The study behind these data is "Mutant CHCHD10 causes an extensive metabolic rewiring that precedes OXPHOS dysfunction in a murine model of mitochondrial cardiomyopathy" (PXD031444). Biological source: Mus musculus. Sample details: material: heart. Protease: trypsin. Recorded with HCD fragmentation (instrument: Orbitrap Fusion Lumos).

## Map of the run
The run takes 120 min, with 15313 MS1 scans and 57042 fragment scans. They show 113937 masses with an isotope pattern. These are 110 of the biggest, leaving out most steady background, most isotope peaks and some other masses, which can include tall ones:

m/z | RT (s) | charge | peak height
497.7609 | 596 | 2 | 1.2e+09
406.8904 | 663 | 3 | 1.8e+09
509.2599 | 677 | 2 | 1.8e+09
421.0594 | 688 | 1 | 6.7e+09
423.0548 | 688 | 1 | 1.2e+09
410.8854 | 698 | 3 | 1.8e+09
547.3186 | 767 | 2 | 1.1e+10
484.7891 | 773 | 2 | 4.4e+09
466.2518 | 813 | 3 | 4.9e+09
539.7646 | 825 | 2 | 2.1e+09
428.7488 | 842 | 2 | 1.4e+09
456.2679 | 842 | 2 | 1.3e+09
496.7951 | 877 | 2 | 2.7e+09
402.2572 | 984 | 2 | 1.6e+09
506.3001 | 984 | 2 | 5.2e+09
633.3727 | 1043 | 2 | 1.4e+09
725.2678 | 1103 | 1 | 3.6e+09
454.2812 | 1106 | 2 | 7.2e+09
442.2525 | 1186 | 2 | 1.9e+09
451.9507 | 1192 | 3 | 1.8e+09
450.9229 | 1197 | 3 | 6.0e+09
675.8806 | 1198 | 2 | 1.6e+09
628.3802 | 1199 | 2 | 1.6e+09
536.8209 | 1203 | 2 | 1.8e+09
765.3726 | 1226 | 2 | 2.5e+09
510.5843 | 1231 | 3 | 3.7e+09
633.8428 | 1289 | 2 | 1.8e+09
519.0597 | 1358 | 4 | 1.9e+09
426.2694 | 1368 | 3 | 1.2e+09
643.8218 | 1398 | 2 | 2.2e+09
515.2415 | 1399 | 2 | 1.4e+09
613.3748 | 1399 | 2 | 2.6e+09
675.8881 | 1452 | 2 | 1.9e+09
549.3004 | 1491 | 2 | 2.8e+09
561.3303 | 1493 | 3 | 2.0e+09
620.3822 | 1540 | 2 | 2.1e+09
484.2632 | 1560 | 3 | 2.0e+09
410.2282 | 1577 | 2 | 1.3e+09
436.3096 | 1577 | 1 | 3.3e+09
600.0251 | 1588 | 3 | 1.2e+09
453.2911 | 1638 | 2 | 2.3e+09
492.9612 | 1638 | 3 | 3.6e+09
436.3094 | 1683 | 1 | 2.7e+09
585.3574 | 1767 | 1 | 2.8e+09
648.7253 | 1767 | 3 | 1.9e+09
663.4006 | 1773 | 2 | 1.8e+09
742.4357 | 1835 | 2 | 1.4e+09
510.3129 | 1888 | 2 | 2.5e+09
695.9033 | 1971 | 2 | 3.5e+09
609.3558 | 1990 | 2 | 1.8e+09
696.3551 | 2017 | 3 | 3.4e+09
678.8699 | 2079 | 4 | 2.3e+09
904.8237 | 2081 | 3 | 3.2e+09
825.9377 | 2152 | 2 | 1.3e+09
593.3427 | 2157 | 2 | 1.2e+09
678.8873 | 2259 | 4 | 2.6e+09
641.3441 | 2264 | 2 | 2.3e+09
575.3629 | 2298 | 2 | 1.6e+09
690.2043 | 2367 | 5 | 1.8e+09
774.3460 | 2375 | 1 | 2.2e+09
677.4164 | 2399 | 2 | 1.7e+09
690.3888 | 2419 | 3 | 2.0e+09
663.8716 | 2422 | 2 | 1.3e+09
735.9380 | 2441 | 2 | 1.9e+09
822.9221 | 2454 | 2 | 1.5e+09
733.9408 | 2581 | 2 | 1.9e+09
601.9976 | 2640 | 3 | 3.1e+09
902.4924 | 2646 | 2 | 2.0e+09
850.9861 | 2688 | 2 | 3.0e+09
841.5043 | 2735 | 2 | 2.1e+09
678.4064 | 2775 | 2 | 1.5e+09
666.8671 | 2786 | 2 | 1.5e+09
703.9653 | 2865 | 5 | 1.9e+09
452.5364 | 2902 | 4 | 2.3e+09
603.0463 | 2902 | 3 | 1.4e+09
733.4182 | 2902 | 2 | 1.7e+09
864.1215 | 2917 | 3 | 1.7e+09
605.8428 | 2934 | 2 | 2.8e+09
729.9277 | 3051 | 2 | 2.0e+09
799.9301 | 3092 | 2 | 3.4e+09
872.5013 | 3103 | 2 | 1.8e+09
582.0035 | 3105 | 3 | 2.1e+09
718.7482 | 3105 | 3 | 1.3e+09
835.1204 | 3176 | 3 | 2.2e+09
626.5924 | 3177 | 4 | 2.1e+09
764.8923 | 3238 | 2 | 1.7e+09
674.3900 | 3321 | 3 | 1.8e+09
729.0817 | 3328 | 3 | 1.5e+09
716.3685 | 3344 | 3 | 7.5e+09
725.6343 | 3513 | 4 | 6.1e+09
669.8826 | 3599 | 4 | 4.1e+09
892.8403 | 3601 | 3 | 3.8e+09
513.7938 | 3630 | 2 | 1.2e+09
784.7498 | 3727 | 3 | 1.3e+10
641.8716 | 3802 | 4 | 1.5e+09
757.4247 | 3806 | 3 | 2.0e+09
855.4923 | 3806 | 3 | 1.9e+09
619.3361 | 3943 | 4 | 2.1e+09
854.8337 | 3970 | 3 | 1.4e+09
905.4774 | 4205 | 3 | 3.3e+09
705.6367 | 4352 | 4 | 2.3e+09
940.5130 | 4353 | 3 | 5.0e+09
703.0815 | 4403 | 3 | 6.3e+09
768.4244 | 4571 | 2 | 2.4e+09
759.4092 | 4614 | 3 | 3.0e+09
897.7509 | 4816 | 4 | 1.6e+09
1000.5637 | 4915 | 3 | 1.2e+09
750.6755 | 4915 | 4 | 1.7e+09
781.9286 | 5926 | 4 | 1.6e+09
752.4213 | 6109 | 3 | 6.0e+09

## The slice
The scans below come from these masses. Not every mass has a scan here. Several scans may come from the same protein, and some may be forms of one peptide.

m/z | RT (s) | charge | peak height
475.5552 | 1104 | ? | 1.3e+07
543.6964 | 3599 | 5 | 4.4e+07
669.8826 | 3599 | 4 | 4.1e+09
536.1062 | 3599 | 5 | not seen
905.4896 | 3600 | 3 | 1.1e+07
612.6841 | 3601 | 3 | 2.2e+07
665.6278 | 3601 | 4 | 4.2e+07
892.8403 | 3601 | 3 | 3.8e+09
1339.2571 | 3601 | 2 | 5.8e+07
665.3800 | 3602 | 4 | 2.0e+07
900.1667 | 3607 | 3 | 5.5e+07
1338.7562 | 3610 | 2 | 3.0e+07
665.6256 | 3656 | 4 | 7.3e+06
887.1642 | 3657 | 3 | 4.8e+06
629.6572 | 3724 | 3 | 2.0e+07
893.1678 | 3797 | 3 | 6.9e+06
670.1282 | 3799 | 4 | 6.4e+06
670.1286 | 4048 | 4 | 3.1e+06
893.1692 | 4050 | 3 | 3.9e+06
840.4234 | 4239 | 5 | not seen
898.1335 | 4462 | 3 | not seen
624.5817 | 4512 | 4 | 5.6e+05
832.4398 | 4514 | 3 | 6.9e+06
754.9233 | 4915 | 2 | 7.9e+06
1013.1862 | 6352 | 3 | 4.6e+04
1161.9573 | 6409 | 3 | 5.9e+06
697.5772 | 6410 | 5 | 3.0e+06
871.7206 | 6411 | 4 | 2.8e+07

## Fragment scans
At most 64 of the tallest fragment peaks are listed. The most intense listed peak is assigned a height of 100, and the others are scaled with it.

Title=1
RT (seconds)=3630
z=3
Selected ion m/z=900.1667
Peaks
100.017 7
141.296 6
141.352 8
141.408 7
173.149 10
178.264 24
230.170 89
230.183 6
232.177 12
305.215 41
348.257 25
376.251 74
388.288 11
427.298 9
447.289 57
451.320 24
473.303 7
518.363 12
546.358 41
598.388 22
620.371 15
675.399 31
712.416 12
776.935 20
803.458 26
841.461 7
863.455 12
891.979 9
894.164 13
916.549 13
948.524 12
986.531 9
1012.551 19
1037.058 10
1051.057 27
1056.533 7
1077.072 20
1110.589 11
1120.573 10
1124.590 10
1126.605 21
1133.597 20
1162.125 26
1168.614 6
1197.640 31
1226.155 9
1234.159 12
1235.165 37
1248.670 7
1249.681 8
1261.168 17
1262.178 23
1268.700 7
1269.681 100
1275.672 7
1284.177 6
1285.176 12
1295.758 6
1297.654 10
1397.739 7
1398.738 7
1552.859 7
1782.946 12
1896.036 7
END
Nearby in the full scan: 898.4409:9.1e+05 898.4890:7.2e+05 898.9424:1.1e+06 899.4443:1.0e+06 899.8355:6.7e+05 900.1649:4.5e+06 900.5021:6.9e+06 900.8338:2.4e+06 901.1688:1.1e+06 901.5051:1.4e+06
Match: (tmtpro)-AAVEQLTEEQK(tmtpro)NEFK(tmtpro) with a sodium ion in place of a proton (+21.982 Da); the site is not settled
Posterior probability: 0.90
From: Troponin C, slow skeletal and cardiac muscles (Tnnc1, P19123)
Peak assignments: whole tag at 305.215 | a1 at 348.257 | b1 at 376.251 | b2 at 447.289 | y1 at 451.320 | a3 at 518.363 | b3 at 546.358 | y2 at 598.388 | b4 at 675.399 | y6++ at 712.416 | y7++ at 776.935 | b5 at 803.458 | y8++ at 841.461 | y4 at 863.455 | y9++ at 891.979 | parent-H2O+++ at 894.164 | b6 at 916.549 | y10++ at 948.524 | y11++ at 1012.551 | b13++ at 1051.057 | y12++ at 1077.072 | b14++ at 1124.590 | y13++ at 1126.605 | y14++ at 1162.125 | b9 at 1275.672 | y5 at 1295.758 | y7 at 1552.859 | y9 at 1782.946 | y10 at 1896.036

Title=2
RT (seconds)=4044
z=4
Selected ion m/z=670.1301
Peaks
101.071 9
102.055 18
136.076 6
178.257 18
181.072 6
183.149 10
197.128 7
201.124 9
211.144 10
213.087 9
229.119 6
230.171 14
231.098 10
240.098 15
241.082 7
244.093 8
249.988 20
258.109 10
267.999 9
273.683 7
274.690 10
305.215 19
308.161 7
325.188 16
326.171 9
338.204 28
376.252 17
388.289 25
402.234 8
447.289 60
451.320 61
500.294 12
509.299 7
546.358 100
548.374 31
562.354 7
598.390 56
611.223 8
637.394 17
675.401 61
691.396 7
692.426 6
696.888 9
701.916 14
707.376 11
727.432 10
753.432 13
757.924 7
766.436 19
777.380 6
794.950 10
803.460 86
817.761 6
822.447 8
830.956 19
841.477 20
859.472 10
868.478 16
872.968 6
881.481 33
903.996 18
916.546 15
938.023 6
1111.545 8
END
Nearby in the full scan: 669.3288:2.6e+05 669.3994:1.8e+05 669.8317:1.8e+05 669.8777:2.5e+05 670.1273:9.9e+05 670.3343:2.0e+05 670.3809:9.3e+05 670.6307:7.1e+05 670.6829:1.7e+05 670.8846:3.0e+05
Relative to scan 1, the neutral mass is about 20.99 Da lighter. Recurring here: that scan's b1, b2, b3, b4, b5, b6, y1 and y2. Moved by the same mass, divided by the ion's charge: scan 1's y6++ to 701.916, y7++ to 766.436, y8++ to 830.956, y9++ to 881.481, y10++ to 938.023.
Match: (tmtpro)-AAVEQLTEEQ(deam)K(tmtpro)NEFK(tmtpro)
Posterior probability: 0.98
From: Troponin C, slow skeletal and cardiac muscles (Tnnc1, P19123)
Peak assignments: imm(Q) at 101.071 | imm(E) at 102.055 | int VE-CO at 201.124 | int TE-H2O at 213.087 | int VE at 229.119 | int TE at 231.098 | int EQ-H2O at 240.098 | int NE at 244.093 | int EQ at 258.109 | whole tag at 305.215 | b1 at 376.252 | b2 at 447.289 | y1 at 451.320 | b3 at 546.358 | int Q(deam)K(tmtpro) at 562.354 | y2 at 598.390 | y5++ at 637.394 | b4 at 675.401 | int EQ(deam)K(tmtpro) at 691.396 | y6++ at 701.916 | y3 at 727.432 | y7-NH3++ at 757.924 | y7++ at 766.436 | b5 at 803.460 | y8-NH3++ at 822.447 | y8++ at 830.956 | y4 at 841.477 | y9-NH3++ at 872.968 | y9++ at 881.481 | b6 at 916.546 | y10++ at 938.023

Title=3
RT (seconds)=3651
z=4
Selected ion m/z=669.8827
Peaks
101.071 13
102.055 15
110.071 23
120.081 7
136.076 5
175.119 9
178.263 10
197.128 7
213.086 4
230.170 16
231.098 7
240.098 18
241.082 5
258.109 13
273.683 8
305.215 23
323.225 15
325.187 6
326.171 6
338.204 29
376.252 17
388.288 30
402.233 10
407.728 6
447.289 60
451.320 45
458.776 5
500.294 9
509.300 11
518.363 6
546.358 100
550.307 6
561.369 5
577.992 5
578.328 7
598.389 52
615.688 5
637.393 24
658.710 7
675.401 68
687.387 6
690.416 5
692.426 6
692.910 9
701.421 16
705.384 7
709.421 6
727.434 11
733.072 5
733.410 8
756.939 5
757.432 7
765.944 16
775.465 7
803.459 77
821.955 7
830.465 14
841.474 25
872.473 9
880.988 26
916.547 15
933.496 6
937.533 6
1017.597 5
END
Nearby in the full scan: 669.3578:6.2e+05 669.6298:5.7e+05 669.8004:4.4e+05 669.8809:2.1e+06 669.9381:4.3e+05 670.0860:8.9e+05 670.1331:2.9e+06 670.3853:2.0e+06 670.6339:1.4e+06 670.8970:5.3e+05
Relative to scan 2, the neutral mass is about 0.99 Da lighter. Shared peaks include scan 2's b4, b5, b6, y1, y2, y3, y4 and y5++. Moved by the same mass, divided by the ion's charge: scan 2's y6++ to 701.421, y7++ to 765.944, y8++ to 830.465, y9++ to 880.988, y10++ to 937.533.
Match: (tmtpro)-AAVEQLTEEQK(tmtpro)NEFK(tmtpro)
Posterior probability: 0.99
From: Troponin C, slow skeletal and cardiac muscles (Tnnc1, P19123)
Peak assignments: imm(Q) at 101.071 | imm(E) at 102.055 | imm(F) at 120.081 | int TE-H2O at 213.086 | int TE at 231.098 | int EQ-H2O at 240.098 | int EQ at 258.109 | whole tag at 305.215 | b1 at 376.252 | b2 at 447.289 | y1 at 451.320 | a3 at 518.363 | b3 at 546.358 | int QK(tmtpro) at 561.369 | y2 at 598.389 | y5++ at 637.393 | b4 at 675.401 | int EQK(tmtpro) at 690.416 | y6-NH3++ at 692.910 | y6++ at 701.421 | y3-H2O at 709.421 | y3 at 727.434 | y7-H2O++ at 756.939 | y7-NH3++ at 757.432 | y7++ at 765.944 | a5 at 775.465 | b5 at 803.459 | y8-NH3++ at 821.955 | y8++ at 830.465 | y4 at 841.474 | y9-NH3++ at 872.473 | y9++ at 880.988 | b6 at 916.547 | y10++ at 937.533 | b7 at 1017.597

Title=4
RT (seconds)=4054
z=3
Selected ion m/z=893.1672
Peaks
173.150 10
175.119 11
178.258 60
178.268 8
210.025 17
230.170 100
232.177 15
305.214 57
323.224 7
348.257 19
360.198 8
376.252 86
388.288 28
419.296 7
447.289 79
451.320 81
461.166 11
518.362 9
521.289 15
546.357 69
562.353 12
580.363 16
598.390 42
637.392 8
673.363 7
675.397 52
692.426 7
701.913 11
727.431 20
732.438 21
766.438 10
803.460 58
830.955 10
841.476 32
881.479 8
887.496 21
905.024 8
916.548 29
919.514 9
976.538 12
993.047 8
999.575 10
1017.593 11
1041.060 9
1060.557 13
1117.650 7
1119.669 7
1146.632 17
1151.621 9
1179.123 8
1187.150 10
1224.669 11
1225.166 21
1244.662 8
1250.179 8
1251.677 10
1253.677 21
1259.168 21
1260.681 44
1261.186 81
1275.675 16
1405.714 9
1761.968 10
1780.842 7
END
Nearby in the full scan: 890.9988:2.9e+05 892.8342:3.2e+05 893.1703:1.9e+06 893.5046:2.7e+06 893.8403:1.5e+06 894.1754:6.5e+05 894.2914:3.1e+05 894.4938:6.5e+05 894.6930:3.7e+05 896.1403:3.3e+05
The same neutral mass as scan 2, in a different charge state and at about the same time. The peaks in common include that scan's y2, y3, y4, y5++, y6++, y7++, y8++ and y9++.
Match: (tmtpro)-AAVEQLTEEQ(deam)K(tmtpro)NEFK(tmtpro)
Posterior probability: 0.98
From: Troponin C, slow skeletal and cardiac muscles (Tnnc1, P19123)
Peak assignments: whole tag at 305.214 | a1 at 348.257 | b1 at 376.252 | a2 at 419.296 | b2 at 447.289 | y1 at 451.320 | a3 at 518.362 | b3 at 546.357 | int Q(deam)K(tmtpro) at 562.353 | y2 at 598.390 | y5++ at 637.392 | b4 at 675.397 | y6++ at 701.913 | y3 at 727.431 | y7++ at 766.438 | b5 at 803.460 | y8++ at 830.955 | y4 at 841.476 | y9++ at 881.479 | parent-NH3+++ at 887.496 | b6 at 916.548 | y11-H2O++ at 993.047 | b7-H2O at 999.575 | b7 at 1017.593 | b8 at 1146.632 | y14++ at 1151.621 | b9 at 1275.675

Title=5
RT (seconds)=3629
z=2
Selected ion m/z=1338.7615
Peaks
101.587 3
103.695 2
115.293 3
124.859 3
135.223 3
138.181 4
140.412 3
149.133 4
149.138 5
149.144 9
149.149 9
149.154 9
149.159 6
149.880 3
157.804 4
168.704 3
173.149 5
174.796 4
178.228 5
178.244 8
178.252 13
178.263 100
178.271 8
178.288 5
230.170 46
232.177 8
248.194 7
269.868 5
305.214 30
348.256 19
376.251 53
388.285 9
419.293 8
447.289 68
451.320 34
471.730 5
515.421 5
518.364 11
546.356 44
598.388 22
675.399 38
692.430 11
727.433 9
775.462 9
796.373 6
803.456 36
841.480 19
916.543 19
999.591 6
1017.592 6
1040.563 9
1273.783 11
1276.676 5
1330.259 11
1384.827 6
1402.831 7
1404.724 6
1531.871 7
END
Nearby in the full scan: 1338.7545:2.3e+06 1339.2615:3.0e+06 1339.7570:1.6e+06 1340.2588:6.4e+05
Same neutral mass as scan 3, in a different charge state and at about the same time. The peaks in common include that scan's b4, b5, b6, b7, y1, y2, y3 and y4.
Match: (tmtpro)-AAVEQLTEEQK(tmtpro)NEFK(tmtpro)
Posterior probability: 0.99
From: Troponin C, slow skeletal and cardiac muscles (Tnnc1, P19123)
Peak assignments: whole tag at 305.214 | a1 at 348.256 | b1 at 376.251 | a2 at 419.293 | b2 at 447.289 | y1 at 451.320 | a3 at 518.364 | b3 at 546.356 | y2 at 598.388 | b4 at 675.399 | y3 at 727.433 | a5 at 775.462 | b5 at 803.456 | y4 at 841.480 | b6 at 916.543 | b7-H2O at 999.591 | b7 at 1017.592 | y5 at 1273.783

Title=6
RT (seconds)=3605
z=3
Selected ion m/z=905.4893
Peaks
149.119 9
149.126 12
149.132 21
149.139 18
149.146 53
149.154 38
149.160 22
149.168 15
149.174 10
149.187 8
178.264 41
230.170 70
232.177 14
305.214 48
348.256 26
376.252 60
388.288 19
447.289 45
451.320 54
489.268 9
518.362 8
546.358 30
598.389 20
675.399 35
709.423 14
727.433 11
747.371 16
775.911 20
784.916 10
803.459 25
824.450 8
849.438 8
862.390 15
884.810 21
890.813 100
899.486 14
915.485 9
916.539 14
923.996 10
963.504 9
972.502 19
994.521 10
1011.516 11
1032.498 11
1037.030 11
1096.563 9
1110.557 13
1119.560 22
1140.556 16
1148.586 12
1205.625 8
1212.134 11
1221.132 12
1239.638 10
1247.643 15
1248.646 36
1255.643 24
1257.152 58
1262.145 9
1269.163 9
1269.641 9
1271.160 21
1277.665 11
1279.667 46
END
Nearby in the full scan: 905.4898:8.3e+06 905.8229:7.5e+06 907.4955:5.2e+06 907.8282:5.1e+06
Relative to scan 5, the neutral mass is about 37.94 Da heavier. The peaks in common include scan 5's b2, b3, b4, b5, b6, y1, y2 and y3.
Match: (tmtpro)-AAVEQLTEEQK(tmtpro)NEFK(tmtpro) plus a calcium ion in place of two protons (+37.947 Da), site not determined
Posterior probability: 0.90
From: Troponin C, slow skeletal and cardiac muscles (Tnnc1, P19123)
Peak assignments: whole tag at 305.214 | a1 at 348.256 | b1 at 376.252 | b2 at 447.289 | y1 at 451.320 | a3 at 518.362 | b3 at 546.358 | y2 at 598.389 | b4 at 675.399 | y3-H2O at 709.423 | y3 at 727.433 | y7-H2O++ at 775.911 | y7++ at 784.916 | b5 at 803.459 | y4-NH3 at 824.450 | y8++ at 849.438 | parent-H2O+++ at 899.486 | b6 at 916.539 | b12++ at 994.521

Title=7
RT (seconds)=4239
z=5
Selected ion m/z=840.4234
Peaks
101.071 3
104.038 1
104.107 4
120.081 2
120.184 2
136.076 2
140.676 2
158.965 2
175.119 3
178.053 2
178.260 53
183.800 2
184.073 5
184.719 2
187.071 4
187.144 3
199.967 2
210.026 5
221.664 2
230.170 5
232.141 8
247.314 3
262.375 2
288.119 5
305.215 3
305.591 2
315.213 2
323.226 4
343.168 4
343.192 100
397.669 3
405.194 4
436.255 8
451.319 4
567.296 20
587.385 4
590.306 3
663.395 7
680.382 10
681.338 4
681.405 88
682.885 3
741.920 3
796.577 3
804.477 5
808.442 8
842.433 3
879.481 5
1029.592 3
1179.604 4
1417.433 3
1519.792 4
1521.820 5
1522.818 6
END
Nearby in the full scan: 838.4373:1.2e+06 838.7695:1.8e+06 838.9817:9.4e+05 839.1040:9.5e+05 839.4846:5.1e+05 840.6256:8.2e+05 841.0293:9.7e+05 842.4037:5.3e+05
Match: (tmtpro)-MMLQATGETITEDDIEELM(ox)K(tmtpro)DGDK(tmtpro)NNDGR
Posterior probability: 0.90
From: Troponin C, slow skeletal and cardiac muscles (Tnnc1, P19123)
Peak assignments: imm(Q) at 101.071 | y1 at 175.119 | y2 at 232.141 | whole tag at 305.215 | b1 at 436.255 | b2 at 567.296 | y8++ at 590.306 | b3 at 680.382 | b4 at 808.442 | b5 at 879.481 | y8 at 1179.604

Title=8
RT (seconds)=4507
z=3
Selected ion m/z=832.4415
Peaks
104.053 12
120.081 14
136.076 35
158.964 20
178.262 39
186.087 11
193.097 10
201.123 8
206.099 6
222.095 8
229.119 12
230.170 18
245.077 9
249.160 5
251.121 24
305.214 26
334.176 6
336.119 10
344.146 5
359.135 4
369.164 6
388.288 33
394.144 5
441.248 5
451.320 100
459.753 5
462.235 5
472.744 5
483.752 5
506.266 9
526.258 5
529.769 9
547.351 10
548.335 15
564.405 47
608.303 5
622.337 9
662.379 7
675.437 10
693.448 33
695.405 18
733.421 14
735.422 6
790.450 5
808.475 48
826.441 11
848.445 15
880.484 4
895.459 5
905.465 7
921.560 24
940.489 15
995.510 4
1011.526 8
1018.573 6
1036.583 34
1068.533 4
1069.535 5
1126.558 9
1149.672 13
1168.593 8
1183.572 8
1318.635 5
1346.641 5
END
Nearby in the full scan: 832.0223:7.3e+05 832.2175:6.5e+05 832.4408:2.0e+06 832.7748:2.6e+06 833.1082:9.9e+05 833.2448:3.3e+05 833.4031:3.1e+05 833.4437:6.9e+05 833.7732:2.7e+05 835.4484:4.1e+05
Match: MFDK(tmtpro)NADGYIDLDELK(tmtpro)
Posterior probability: 0.99
From: Troponin C, slow skeletal and cardiac muscles (Tnnc1, P19123)
Peak assignments: imm(M) at 104.053 | imm(F) at 120.081 | imm(Y) at 136.076 | int NA at 186.087 | int ID-CO at 201.123 | int ID at 229.119 | int DE at 245.077 | a2 at 251.121 | whole tag at 305.214 | int GYI at 334.176 | int DGY at 336.119 | int DLD at 344.146 | b3 at 394.144 | y1 at 451.320 | b5-NH3++ at 462.235 | b6++ at 506.266 | int K(tmtpro)N at 547.351 | int DK(tmtpro) at 548.335 | y2 at 564.405 | int DK(tmtpro)N at 662.379 | y3-H2O at 675.437 | y3 at 693.448 | int FDK(tmtpro) at 695.405 | int DK(tmtpro)NA at 733.421 | y4 at 808.475 | b4 at 826.441 | y5 at 921.560 | b5 at 940.489 | b6 at 1011.526 | y6-H2O at 1018.573 | y6 at 1036.583 | b7 at 1126.558 | y7 at 1149.672 | b8 at 1183.572 | a9 at 1318.635 | b9 at 1346.641

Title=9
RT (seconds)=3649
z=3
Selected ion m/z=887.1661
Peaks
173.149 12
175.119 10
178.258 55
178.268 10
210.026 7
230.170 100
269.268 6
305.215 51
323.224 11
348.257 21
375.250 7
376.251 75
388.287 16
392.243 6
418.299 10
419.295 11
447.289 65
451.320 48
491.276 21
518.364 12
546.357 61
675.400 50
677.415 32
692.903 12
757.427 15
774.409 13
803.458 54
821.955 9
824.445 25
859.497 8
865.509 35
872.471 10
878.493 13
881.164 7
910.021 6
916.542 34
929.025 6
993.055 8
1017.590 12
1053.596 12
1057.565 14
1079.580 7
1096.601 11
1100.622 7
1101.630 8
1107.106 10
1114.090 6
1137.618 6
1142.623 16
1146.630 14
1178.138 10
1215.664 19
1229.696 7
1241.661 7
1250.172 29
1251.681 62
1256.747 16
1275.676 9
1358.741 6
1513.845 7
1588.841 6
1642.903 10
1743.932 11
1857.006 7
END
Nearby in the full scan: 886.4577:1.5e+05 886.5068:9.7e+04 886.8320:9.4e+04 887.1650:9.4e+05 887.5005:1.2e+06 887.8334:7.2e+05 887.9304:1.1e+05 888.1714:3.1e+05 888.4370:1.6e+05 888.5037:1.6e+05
Compared with scan 3, the neutral mass is about 17.03 Da lighter. Recurring here: that scan's b1, b2, b3, b4, b5, b6, b7 and y1. Shifted by that mass, divided by the ion's charge: scan 3's y4 to 824.445, y6++ to 692.903, y7++ to 757.427, y8++ to 821.955, y9++ to 872.471.
Match: (tmtpro)-AAVEQLTEEQK(tmtpro)N(-nh3)EFK(tmtpro)
Posterior probability: 0.70
From: Troponin C, slow skeletal and cardiac muscles (Tnnc1, P19123), if the peptide is right
Peak assignments: whole tag at 305.215 | a1 at 348.257 | b1 at 376.251 | a2 at 419.295 | b2 at 447.289 | y1 at 451.320 | a3 at 518.364 | b3 at 546.357 | b4 at 675.400 | y6++ at 692.903 | y7++ at 757.427 | b5 at 803.458 | y8++ at 821.955 | y4 at 824.445 | y9++ at 872.471 | parent-H2O+++ at 881.164 | b11-NH3++ at 910.021 | b6 at 916.542 | y10++ at 929.025 | y11++ at 993.055 | b7 at 1017.590 | y12++ at 1057.565 | y13++ at 1107.106 | y14++ at 1142.623 | b8 at 1146.630 | y5 at 1256.747 | b9 at 1275.676 | y7 at 1513.845 | y8 at 1642.903 | y9 at 1743.932 | y10 at 1857.006

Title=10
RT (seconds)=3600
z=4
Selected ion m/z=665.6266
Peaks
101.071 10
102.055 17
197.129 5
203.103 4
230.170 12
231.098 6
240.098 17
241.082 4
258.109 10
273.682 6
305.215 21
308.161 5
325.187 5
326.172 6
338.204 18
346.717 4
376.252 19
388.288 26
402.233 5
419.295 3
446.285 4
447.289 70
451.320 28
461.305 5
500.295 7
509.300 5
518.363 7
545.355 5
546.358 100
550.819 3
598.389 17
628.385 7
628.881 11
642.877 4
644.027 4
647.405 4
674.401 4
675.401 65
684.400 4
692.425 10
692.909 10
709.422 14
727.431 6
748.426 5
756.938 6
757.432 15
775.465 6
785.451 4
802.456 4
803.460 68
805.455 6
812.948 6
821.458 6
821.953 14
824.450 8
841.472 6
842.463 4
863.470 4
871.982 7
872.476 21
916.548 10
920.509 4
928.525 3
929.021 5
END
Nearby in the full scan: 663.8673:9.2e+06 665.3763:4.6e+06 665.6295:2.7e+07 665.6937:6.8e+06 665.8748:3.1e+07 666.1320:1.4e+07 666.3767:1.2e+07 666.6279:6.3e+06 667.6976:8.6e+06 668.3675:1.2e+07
Against scan 3, the neutral mass is about 17.02 Da lighter. Recurring here: that scan's b2, b3, b4, b5, b6, y1, y2 and y3. Shifted by that mass, divided by the ion's charge: scan 3's y4 to 824.450, y5++ to 628.881, y6++ to 692.909, y7++ to 757.432, y8++ to 821.953.
Match: (tmtpro)-AAVEQLTEEQK(tmtpro)N(-nh3)EFK(tmtpro)
Posterior probability: 0.70
Could also be: (tmtpro)-AAVEQLTEEQ(-nh3)K(tmtpro)NEFK(tmtpro) (prob. 0.05)
The fragments leave the site open.
From: Troponin C, slow skeletal and cardiac muscles (Tnnc1, P19123), if the peptide is right
Peak assignments, assuming the first: imm(Q) at 101.071 | imm(E) at 102.055 | int TE-CO at 203.103 | int TE at 231.098 | int EQ-H2O at 240.098 | int EQ at 258.109 | whole tag at 305.215 | b1 at 376.252 | a2 at 419.295 | b2 at 447.289 | y1 at 451.320 | a3 at 518.363 | b3 at 546.358 | y2 at 598.389 | y5++ at 628.881 | a4 at 647.405 | b4 at 675.401 | y6-NH3++ at 684.400 | y6++ at 692.909 | y3-H2O at 709.422 | y3 at 727.431 | y7-H2O++ at 748.426 | y7++ at 757.432 | a5 at 775.465 | b5-H2O at 785.451 | b5 at 803.460 | y8-H2O++ at 812.948 | y8++ at 821.953 | y4 at 824.450 | y9-H2O++ at 863.470 | y9++ at 872.476 | b6 at 916.548 | y10-NH3++ at 920.509 | y10++ at 929.021

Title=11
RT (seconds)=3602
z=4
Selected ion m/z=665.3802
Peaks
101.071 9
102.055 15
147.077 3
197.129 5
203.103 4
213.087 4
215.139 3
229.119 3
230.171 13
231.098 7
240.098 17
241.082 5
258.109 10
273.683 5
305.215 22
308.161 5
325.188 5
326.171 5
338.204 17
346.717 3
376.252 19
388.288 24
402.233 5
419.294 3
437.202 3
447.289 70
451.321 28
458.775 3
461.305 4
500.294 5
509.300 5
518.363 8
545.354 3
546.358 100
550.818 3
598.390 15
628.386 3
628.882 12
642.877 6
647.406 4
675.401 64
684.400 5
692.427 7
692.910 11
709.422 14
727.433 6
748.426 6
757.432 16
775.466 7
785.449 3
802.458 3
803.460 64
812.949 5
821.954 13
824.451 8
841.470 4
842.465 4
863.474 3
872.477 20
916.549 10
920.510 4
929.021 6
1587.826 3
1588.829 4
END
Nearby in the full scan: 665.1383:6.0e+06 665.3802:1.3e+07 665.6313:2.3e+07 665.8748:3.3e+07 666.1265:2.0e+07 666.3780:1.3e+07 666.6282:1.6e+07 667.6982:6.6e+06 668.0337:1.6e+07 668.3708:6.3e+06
Match: (tmtpro)-AAVEQLTE(-h2o)EQK(tmtpro)NEFK(tmtpro)
Posterior probability: 0.30
Could also be: (tmtpro)-AAVEQLTEE(-h2o)QK(tmtpro)NEFK(tmtpro) (prob. 0.30); (tmtpro)-AAVEQLT(-h2o)EEQK(tmtpro)NEFK(tmtpro) (prob. 0.25)
The fragments leave the site open.
From: Troponin C, slow skeletal and cardiac muscles (Tnnc1, P19123)
Peak assignments, assuming the first: imm(Q) at 101.071 | imm(E) at 102.055 | int LT-H2O at 197.129 | int TE(-h2o) at 213.087 | int LT at 215.139 | int VE at 229.119 | int EQ-H2O at 240.098 | int E(-h2o)E at 241.082 | int EQ at 258.109 | whole tag at 305.215 | int LTE(-h2o)-H2O at 308.161 | int LTE(-h2o) at 326.171 | b1 at 376.252 | a2 at 419.294 | b2 at 447.289 | y1 at 451.321 | a3 at 518.363 | b3 at 546.358 | y2 at 598.390 | y5-H2O++ at 628.386 | y5-NH3++ at 628.882 | a4 at 647.406 | b4 at 675.401 | y6-NH3++ at 692.910 | y3-H2O at 709.422 | y3 at 727.433 | y7-NH3++ at 757.432 | a5 at 775.466 | b5-H2O at 785.449 | b5 at 803.460 | y8-NH3++ at 812.949 | y4-NH3 at 824.451 | y4 at 841.470 | y9-NH3++ at 863.474 | b6 at 916.549

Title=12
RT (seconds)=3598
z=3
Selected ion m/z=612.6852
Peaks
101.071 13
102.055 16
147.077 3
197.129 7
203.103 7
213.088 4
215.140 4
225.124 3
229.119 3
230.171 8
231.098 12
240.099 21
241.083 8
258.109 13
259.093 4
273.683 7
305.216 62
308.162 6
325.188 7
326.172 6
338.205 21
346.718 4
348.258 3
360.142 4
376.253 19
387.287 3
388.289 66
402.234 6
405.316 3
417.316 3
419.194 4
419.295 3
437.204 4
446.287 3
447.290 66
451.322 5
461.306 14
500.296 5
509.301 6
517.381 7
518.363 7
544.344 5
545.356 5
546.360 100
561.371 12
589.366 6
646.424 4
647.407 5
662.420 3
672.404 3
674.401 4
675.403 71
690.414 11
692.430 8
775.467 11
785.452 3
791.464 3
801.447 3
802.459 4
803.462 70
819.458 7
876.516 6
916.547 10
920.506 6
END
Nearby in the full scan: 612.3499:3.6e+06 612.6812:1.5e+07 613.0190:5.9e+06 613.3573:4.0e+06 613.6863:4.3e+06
Match: no peptide assigned

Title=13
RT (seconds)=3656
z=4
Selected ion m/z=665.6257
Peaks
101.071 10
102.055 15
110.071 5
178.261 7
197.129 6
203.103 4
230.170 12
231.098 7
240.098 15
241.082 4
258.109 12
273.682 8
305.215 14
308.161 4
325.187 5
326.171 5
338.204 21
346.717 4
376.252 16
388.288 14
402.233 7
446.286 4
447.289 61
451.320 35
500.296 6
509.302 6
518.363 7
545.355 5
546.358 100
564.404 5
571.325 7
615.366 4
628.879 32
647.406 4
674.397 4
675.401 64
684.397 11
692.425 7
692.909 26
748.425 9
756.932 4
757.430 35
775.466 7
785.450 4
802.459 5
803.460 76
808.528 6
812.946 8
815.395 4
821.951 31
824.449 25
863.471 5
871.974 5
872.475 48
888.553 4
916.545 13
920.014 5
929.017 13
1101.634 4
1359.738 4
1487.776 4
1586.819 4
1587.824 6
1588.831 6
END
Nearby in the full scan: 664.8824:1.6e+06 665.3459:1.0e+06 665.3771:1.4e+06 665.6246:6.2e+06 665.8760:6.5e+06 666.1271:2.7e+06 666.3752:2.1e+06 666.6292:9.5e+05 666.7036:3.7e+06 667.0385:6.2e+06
Relative to scan 3, the neutral mass is about 17.03 Da lighter. Recurring here: that scan's b1, b2, b3, b4, b5, b6 and y1. Shifted by that mass, divided by the ion's charge: scan 3's y4 to 824.449, y5++ to 628.879, y6++ to 692.909, y7++ to 757.430, y8++ to 821.951.
Match: (tmtpro)-AAVEQLTEEQK(tmtpro)N(-nh3)EFK(tmtpro)
Posterior probability: 0.70
From: Troponin C, slow skeletal and cardiac muscles (Tnnc1, P19123), if the peptide is right
Peak assignments: imm(Q) at 101.071 | imm(E) at 102.055 | int TE-CO at 203.103 | int TE at 231.098 | int EQ-H2O at 240.098 | int EQ at 258.109 | whole tag at 305.215 | b1 at 376.252 | b2 at 447.289 | y1 at 451.320 | a3 at 518.363 | b3 at 546.358 | y5++ at 628.879 | a4 at 647.406 | b4 at 675.401 | y6-NH3++ at 684.397 | y6++ at 692.909 | y7-H2O++ at 748.425 | y7++ at 757.430 | a5 at 775.466 | b5-H2O at 785.450 | b5 at 803.460 | y8-H2O++ at 812.946 | y8++ at 821.951 | y4 at 824.449 | y9-H2O++ at 863.471 | y9++ at 872.475 | a6 at 888.553 | b6 at 916.545 | y10-H2O++ at 920.014 | y10++ at 929.017

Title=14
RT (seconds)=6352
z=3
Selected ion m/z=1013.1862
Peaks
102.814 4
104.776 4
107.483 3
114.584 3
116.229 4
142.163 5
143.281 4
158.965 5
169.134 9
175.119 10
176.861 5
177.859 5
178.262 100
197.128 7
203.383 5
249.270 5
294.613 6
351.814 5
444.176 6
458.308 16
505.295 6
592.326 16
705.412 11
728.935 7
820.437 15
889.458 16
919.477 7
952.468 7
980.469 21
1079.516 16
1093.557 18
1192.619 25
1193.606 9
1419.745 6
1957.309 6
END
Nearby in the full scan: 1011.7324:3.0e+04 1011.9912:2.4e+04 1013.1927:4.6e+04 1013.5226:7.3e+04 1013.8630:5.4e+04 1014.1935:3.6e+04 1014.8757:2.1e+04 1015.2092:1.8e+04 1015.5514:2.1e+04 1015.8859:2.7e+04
Match: (tmtpro)-AESIDC(cam)IVPVTENLLC(cam)TGSTDGIIR
Posterior probability: 0.99
From: WD repeat-containing protein 55 (Wdr55, Q9CX97)
Peak assignments: int VP-CO at 169.134 | y1 at 175.119 | int VP at 197.128 | y4 at 458.308 | b2 at 505.295 | b3 at 592.326 | b4 at 705.412 | b5 at 820.437 | y9 at 919.477 | a6 at 952.468 | b6 at 980.469 | y10 at 1079.516 | b7 at 1093.557 | b8 at 1192.619

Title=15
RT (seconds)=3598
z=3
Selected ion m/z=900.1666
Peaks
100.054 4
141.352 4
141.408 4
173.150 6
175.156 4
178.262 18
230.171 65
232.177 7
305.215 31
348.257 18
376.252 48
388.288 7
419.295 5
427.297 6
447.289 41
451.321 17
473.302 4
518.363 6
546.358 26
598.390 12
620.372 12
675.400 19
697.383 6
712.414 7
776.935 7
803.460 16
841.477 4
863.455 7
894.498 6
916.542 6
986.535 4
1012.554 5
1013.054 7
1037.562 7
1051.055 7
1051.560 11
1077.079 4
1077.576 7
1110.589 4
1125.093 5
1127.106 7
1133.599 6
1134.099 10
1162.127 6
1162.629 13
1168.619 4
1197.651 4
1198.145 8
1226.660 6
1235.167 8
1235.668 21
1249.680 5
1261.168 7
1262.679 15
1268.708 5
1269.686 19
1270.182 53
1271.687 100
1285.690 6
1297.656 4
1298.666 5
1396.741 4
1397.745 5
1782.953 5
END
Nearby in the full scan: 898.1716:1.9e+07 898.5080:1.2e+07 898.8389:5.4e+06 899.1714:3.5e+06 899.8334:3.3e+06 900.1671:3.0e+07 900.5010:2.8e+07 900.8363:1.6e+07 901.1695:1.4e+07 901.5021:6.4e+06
The same precursor as scan 1. Recurring here: scan 1's y2, y4, y6++, y7++, y9, y11++, y12++ and y14++.
Match: (tmtpro)-AAVEQLTEEQK(tmtpro)NEFK(tmtpro) plus a sodium ion in place of a proton (+21.982 Da), site not determined
Posterior probability: 0.90
From: Troponin C, slow skeletal and cardiac muscles (Tnnc1, P19123)
Peak assignments: whole tag at 305.215 | a1 at 348.257 | b1 at 376.252 | a2 at 419.295 | b2 at 447.289 | y1 at 451.321 | a3 at 518.363 | b3 at 546.358 | y2 at 598.390 | b4 at 675.400 | y6++ at 712.414 | y7++ at 776.935 | b5 at 803.460 | y4 at 863.455 | parent-NH3+++ at 894.498 | b6 at 916.542 | y11++ at 1012.554 | y11++ M+1 at 1013.054 | b13++ at 1051.055 | b13++ M+1 at 1051.560 | y12++ at 1077.079 | y12++ M+1 at 1077.576 | y14++ at 1162.127 | y14++ M+1 at 1162.629 | y9 at 1782.953

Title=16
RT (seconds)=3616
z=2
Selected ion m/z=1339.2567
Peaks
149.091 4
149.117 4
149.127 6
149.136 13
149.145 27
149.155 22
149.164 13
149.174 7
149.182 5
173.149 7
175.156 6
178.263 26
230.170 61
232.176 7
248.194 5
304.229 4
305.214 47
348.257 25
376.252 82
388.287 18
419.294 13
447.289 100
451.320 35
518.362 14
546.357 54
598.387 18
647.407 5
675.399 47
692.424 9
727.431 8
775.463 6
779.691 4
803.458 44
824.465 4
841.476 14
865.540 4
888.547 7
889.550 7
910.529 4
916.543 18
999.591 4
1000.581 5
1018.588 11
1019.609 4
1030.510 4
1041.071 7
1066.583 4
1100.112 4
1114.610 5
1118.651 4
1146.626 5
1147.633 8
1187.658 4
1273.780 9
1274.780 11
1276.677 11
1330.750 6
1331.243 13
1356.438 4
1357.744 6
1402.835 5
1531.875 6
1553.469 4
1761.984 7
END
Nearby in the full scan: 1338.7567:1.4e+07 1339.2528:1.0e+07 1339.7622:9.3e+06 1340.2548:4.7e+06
Match: (tmtpro)-AAVEQLTEEQ(deam)K(tmtpro)NEFK(tmtpro)
Posterior probability: 0.50
Could also be: (tmtpro)-AAVEQLTEEQK(tmtpro)NEFK(tmtpro) at M+1 (prob. 0.40)
Deamidation and a 13C precursor both add about 1 Da.
From: Troponin C, slow skeletal and cardiac muscles (Tnnc1, P19123)
Peak assignments, assuming the first: whole tag at 305.214 | a1 at 348.257 | b1 at 376.252 | a2 at 419.294 | b2 at 447.289 | y1 at 451.320 | a3 at 518.362 | b3 at 546.357 | y2 at 598.387 | a4 at 647.407 | b4 at 675.399 | y3 at 727.431 | a5 at 775.463 | b5 at 803.458 | y4 at 841.476 | a6 at 888.547 | a6 M+1 at 889.550 | b6 at 916.543 | b8 at 1146.626 | y5 at 1273.780 | y5 M+1 at 1274.780

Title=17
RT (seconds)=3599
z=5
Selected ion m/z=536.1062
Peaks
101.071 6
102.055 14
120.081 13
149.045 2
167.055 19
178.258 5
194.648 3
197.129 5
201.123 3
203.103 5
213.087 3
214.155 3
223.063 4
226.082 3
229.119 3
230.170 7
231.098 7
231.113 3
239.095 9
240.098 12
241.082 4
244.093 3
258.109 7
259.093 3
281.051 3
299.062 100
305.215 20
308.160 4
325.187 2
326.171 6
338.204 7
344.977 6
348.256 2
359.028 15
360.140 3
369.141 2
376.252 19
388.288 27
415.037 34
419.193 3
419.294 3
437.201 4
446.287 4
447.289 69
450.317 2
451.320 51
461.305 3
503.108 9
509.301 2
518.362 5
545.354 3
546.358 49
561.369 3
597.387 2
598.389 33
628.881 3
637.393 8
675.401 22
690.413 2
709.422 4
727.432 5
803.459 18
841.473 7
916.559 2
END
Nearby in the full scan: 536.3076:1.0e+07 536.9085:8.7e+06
Same neutral mass as scan 3, at another charge. Shared peaks include scan 3's b3, b4, b5, y1, y2, y3, y4 and y5++.
Match: (tmtpro)-AAVEQLTEEQK(tmtpro)NEFK(tmtpro)
Posterior probability: 0.99
From: Troponin C, slow skeletal and cardiac muscles (Tnnc1, P19123)
Peak assignments: imm(Q) at 101.071 | imm(E) at 102.055 | imm(F) at 120.081 | int VE-CO at 201.123 | int TE-CO at 203.103 | int TE-H2O at 213.087 | int NE-H2O at 226.082 | int VE at 229.119 | int TE at 231.098 | int EQ-H2O at 240.098 | int EE-H2O at 241.082 | int NE at 244.093 | int EQ at 258.109 | int EE at 259.093 | whole tag at 305.215 | a1 at 348.256 | int TEE at 360.140 | b1 at 376.252 | a2 at 419.294 | b2 at 447.289 | y1 at 451.320 | a3 at 518.362 | b3 at 546.358 | int QK(tmtpro) at 561.369 | y2 at 598.389 | y5-NH3++ at 628.881 | y5++ at 637.393 | b4 at 675.401 | int EQK(tmtpro) at 690.413 | y3-H2O at 709.422 | y3 at 727.432 | b5 at 803.459 | y4 at 841.473

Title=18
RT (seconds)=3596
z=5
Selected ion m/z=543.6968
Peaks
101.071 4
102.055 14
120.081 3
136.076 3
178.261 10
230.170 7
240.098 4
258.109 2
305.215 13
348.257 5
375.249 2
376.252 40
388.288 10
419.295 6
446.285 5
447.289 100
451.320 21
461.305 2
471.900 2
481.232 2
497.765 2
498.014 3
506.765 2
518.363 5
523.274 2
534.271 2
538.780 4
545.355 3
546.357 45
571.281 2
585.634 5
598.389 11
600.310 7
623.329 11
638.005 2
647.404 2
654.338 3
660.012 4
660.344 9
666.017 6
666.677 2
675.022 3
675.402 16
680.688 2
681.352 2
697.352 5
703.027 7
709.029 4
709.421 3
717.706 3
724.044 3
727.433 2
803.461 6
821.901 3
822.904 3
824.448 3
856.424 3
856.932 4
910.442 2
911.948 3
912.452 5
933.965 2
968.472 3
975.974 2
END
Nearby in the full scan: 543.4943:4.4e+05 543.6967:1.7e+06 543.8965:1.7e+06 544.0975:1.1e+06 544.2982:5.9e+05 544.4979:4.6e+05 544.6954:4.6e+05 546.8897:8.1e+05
The same neutral mass as scan 6, in a different charge state and at about the same time. A modification may sit on another residue here, which would move the fragments between the two sites. The peaks in common include scan 6's b1, b2, b3, b4, b5, y1, y2 and y3.
Match: (tmtpro)-AAVEQLTEEQK(tmtpro)NEFK(tmtpro), carrying a calcium ion in place of two protons (+37.947 Da) at an undetermined site
Posterior probability: 0.90
From: Troponin C, slow skeletal and cardiac muscles (Tnnc1, P19123)
Peak assignments: imm(Q) at 101.071 | imm(E) at 102.055 | imm(F) at 120.081 | int EQ-H2O at 240.098 | int EQ at 258.109 | whole tag at 305.215 | a1 at 348.257 | b1 at 376.252 | a2 at 419.295 | b2 at 447.289 | y1 at 451.320 | a3 at 518.363 | b3 at 546.357 | y2 at 598.389 | y9+++ at 600.310 | y10+++ at 638.005 | a4 at 647.404 | b4 at 675.402 | y11+++ at 680.688 | y3-H2O at 709.421 | y3 at 727.433 | b5 at 803.461 | y4-NH3 at 824.448

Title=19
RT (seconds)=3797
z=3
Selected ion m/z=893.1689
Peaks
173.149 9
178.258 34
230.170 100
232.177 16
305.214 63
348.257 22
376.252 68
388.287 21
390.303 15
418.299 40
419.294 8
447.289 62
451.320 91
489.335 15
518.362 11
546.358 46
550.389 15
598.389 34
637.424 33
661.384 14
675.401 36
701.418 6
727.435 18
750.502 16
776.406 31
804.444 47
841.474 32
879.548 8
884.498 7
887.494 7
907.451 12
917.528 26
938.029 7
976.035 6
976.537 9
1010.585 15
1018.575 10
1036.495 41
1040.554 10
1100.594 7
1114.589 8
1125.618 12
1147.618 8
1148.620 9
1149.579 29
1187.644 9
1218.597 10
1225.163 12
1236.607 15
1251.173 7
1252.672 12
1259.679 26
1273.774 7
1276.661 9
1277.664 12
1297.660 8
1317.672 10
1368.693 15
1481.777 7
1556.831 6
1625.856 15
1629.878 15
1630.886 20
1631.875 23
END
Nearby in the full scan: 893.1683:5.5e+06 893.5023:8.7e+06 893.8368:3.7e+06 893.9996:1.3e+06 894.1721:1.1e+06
Same precursor as scan 4, but 4 min earlier. A modification may sit on another residue here, which would move the fragments between the two sites. Recurring here: that scan's b1, b2, b3, b4, y1, y2, y3 and y4.
Match: (tmtpro)-AAVEQ(deam)LTEEQK(tmtpro)NEFK(tmtpro)
Posterior probability: 0.99
From: Troponin C, slow skeletal and cardiac muscles (Tnnc1, P19123)
Peak assignments: whole tag at 305.214 | a1 at 348.257 | b1 at 376.252 | a2 at 419.294 | b2 at 447.289 | y1 at 451.320 | a3 at 518.362 | b3 at 546.358 | y2 at 598.389 | b4 at 675.401 | y6++ at 701.418 | y3 at 727.435 | b5 at 804.444 | y4 at 841.474 | parent-NH3+++ at 887.494 | b6 at 917.528 | b12++ at 976.035 | b12++ M+1 at 976.537 | b7 at 1018.575 | b13++ at 1040.554 | b8 at 1147.618 | b8 M+1 at 1148.620 | y5 at 1273.774 | b9 at 1276.661 | b9 M+1 at 1277.664

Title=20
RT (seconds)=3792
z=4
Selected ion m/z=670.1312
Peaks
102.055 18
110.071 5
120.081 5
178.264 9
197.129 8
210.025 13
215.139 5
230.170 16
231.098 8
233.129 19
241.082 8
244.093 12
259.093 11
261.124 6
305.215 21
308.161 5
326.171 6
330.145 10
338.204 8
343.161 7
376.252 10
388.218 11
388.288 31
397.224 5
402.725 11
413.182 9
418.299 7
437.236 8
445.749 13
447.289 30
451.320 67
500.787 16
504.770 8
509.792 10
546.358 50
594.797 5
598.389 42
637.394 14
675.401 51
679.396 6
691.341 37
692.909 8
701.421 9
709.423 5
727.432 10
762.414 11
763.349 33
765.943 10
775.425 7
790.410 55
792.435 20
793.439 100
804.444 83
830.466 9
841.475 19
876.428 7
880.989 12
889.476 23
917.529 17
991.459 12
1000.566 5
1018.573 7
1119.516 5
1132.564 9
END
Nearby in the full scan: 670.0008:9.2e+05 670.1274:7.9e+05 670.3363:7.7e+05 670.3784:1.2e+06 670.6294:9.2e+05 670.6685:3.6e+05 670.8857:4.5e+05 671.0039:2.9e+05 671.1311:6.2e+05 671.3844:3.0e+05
Same precursor as scan 2, but 4 min earlier. A modification may sit on another residue here, which would move the fragments between the two sites. The peaks in common include that scan's b2, b3, b4, y1, y2, y3, y4 and y5++.
Match: (tmtpro)-AAVEQ(deam)LTEEQK(tmtpro)NEFK(tmtpro)
Posterior probability: 0.99
From: Troponin C, slow skeletal and cardiac muscles (Tnnc1, P19123)
Peak assignments: imm(E) at 102.055 | imm(F) at 120.081 | int LT-H2O at 197.129 | int LT at 215.139 | int TE at 231.098 | int EQ(deam)-H2O at 241.082 | int NE at 244.093 | int EQ(deam) at 259.093 | whole tag at 305.215 | b1 at 376.252 | b2 at 447.289 | y1 at 451.320 | b3 at 546.358 | y2 at 598.389 | y5++ at 637.394 | b4 at 675.401 | y6-NH3++ at 692.909 | y6++ at 701.421 | y3-H2O at 709.423 | y3 at 727.432 | y7++ at 765.943 | b5 at 804.444 | y8++ at 830.466 | y4 at 841.475 | y9++ at 880.989 | b6 at 917.529 | b7-H2O at 1000.566 | b7 at 1018.573

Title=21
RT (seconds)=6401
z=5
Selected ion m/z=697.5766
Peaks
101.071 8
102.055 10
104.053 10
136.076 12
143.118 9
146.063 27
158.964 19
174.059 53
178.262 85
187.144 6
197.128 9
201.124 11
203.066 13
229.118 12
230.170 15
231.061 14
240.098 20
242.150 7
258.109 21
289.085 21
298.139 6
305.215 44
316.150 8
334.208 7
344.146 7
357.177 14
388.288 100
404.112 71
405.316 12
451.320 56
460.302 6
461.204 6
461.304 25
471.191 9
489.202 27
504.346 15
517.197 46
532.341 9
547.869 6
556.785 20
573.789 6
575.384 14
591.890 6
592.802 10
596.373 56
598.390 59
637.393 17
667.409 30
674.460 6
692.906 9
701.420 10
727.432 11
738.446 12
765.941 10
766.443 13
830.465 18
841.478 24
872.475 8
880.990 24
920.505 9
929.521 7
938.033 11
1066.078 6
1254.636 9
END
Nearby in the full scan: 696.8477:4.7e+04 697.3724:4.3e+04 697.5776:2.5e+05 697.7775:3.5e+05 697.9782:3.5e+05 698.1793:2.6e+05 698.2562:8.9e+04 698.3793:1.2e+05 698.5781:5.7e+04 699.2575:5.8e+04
Compared with scan 5, this peptide measures about 807.34 Da heavier. Shared peaks include that scan's y1, y2, y3 and y4. Moved by the same mass: that scan's b2 to 1254.636 (b8 here).
Match: (ac)-MDDIYK(tmtpro)AAVEQLTEEQK(tmtpro)NEFK(tmtpro)
Posterior probability: 0.99
From: Troponin C, slow skeletal and cardiac muscles (Tnnc1, P19123)
Peak assignments: imm(Q) at 101.071 | imm(E) at 102.055 | imm(M) at 104.053 | imm(Y) at 136.076 | a1 at 146.063 | b1 at 174.059 | int DI-CO at 201.124 | int DD-CO at 203.066 | int DI at 229.118 | int DD at 231.061 | int EQ-H2O at 240.098 | int QL at 242.150 | int EQ at 258.109 | b2 at 289.085 | whole tag at 305.215 | int DDI at 344.146 | int VEQ at 357.177 | b3 at 404.112 | y1 at 451.320 | a4 at 489.202 | int K(tmtpro)A at 504.346 | b4 at 517.197 | b6++ at 556.785 | int K(tmtpro)AA at 575.384 | int YK(tmtpro) at 596.373 | y2 at 598.390 | y5++ at 637.393 | int YK(tmtpro)A at 667.409 | y6-NH3++ at 692.906 | y6++ at 701.420 | y3 at 727.432 | int YK(tmtpro)AA at 738.446 | y7++ at 765.941 | y7++ M+1 at 766.443 | y8++ at 830.465 | y4 at 841.478 | y9-NH3++ at 872.475 | y9++ at 880.990 | y12++ at 1066.078 | b8 at 1254.636

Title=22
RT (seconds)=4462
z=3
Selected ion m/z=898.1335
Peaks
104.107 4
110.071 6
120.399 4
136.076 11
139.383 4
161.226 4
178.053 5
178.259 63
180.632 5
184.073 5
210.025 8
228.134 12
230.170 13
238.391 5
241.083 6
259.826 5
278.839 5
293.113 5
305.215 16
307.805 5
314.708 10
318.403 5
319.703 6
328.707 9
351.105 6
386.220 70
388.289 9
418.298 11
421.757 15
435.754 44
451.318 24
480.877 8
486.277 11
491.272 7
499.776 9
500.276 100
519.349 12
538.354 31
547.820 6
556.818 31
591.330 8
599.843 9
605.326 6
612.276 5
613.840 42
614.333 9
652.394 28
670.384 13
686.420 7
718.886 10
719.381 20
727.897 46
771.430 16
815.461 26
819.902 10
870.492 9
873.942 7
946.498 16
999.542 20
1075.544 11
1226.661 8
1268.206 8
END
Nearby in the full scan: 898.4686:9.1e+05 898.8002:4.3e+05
Match: (tmtpro)-LTHDVELNLDYEMYNSK(tmtpro)
Posterior probability: 0.99
From: Transferrin receptor protein 1 (Tfrc, Q62351)
Peak assignments: imm(H) at 110.071 | imm(Y) at 136.076 | int LN at 228.134 | int YE at 293.113 | whole tag at 305.215 | b3-H2O++ at 319.703 | b3++ at 328.707 | b4++ at 386.220 | b1 at 418.298 | b5++ at 435.754 | y1 at 451.318 | b6-H2O++ at 491.272 | b6++ at 500.276 | b2 at 519.349 | y2 at 538.354 | b7-H2O++ at 547.820 | b7++ at 556.818 | b8-NH3++ at 605.326 | b8++ at 613.840 | y3 at 652.394 | b9++ at 670.384 | b10-H2O++ at 718.886 | b10-NH3++ at 719.381 | b10++ at 727.897 | b4 at 771.430 | y4 at 815.461 | b5 at 870.492 | b12++ at 873.942 | y5 at 946.498 | b6 at 999.542 | y6 at 1075.544 | b8 at 1226.661

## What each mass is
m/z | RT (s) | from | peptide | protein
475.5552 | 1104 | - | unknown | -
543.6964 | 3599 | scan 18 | (tmtpro)-AAVEQLTEEQK(tmtpro)NEFK(tmtpro) with a calcium ion in place of two protons (+37.947 Da); the site is not settled | Tnnc1
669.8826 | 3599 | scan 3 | (tmtpro)-AAVEQLTEEQK(tmtpro)NEFK(tmtpro) | Tnnc1
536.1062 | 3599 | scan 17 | (tmtpro)-AAVEQLTEEQK(tmtpro)NEFK(tmtpro) | Tnnc1
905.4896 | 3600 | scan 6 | (tmtpro)-AAVEQLTEEQK(tmtpro)NEFK(tmtpro) plus a calcium ion in place of two protons (+37.947 Da), site not determined | Tnnc1
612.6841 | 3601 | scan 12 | unknown | -
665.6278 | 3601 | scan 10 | (tmtpro)-AAVEQLTEEQK(tmtpro)N(-nh3)EFK(tmtpro) (uncertain) | Tnnc1, if the peptide is right
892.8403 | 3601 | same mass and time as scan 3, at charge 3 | (tmtpro)-AAVEQLTEEQK(tmtpro)NEFK(tmtpro) | Tnnc1
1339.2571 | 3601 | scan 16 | (tmtpro)-AAVEQLTEEQ(deam)K(tmtpro)NEFK(tmtpro) (uncertain) | Tnnc1
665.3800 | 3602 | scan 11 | (tmtpro)-AAVEQLTE(-h2o)EQK(tmtpro)NEFK(tmtpro) (site uncertain) | Tnnc1
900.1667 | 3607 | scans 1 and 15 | (tmtpro)-AAVEQLTEEQK(tmtpro)NEFK(tmtpro) and a sodium ion in place of a proton (+21.982 Da), position not fixed by the fragments | Tnnc1
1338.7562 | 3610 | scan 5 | (tmtpro)-AAVEQLTEEQK(tmtpro)NEFK(tmtpro) | Tnnc1
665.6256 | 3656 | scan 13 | (tmtpro)-AAVEQLTEEQK(tmtpro)N(-nh3)EFK(tmtpro) (uncertain) | Tnnc1, if the peptide is right
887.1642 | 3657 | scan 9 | (tmtpro)-AAVEQLTEEQK(tmtpro)N(-nh3)EFK(tmtpro) (uncertain) | Tnnc1, if the peptide is right
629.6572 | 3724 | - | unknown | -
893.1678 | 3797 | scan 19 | (tmtpro)-AAVEQ(deam)LTEEQK(tmtpro)NEFK(tmtpro) | Tnnc1
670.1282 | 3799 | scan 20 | (tmtpro)-AAVEQ(deam)LTEEQK(tmtpro)NEFK(tmtpro) | Tnnc1
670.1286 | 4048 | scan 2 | (tmtpro)-AAVEQLTEEQ(deam)K(tmtpro)NEFK(tmtpro) | Tnnc1
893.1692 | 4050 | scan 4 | (tmtpro)-AAVEQLTEEQ(deam)K(tmtpro)NEFK(tmtpro) | Tnnc1
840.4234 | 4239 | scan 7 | (tmtpro)-MMLQATGETITEDDIEELM(ox)K(tmtpro)DGDK(tmtpro)NNDGR | Tnnc1
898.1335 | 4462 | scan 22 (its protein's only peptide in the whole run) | (tmtpro)-LTHDVELNLDYEMYNSK(tmtpro) | Tfrc (rests on one peptide)
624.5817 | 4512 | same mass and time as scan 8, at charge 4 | MFDK(tmtpro)NADGYIDLDELK(tmtpro) | Tnnc1
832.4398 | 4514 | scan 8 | MFDK(tmtpro)NADGYIDLDELK(tmtpro) | Tnnc1
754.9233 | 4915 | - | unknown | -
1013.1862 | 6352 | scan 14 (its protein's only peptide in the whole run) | (tmtpro)-AESIDC(cam)IVPVTENLLC(cam)TGSTDGIIR | Wdr55 (rests on one peptide)
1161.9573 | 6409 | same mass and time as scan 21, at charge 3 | (ac)-MDDIYK(tmtpro)AAVEQLTEEQK(tmtpro)NEFK(tmtpro) | Tnnc1
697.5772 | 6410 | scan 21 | (ac)-MDDIYK(tmtpro)AAVEQLTEEQK(tmtpro)NEFK(tmtpro) | Tnnc1
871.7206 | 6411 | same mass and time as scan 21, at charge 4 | (ac)-MDDIYK(tmtpro)AAVEQLTEEQK(tmtpro)NEFK(tmtpro) | Tnnc1

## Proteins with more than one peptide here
- Scans 1, 2, 3, 4, 5, 6, 7, 8, 11, 15, 16, 17, 18, 19, 20 and 21: 4 peptides of Troponin C, slow skeletal and cardiac muscles (Tnnc1, P19123). These scans cover residues 1-21 and 103-147 of its 161 residues. Scans 9, 10 and 13 may belong here too.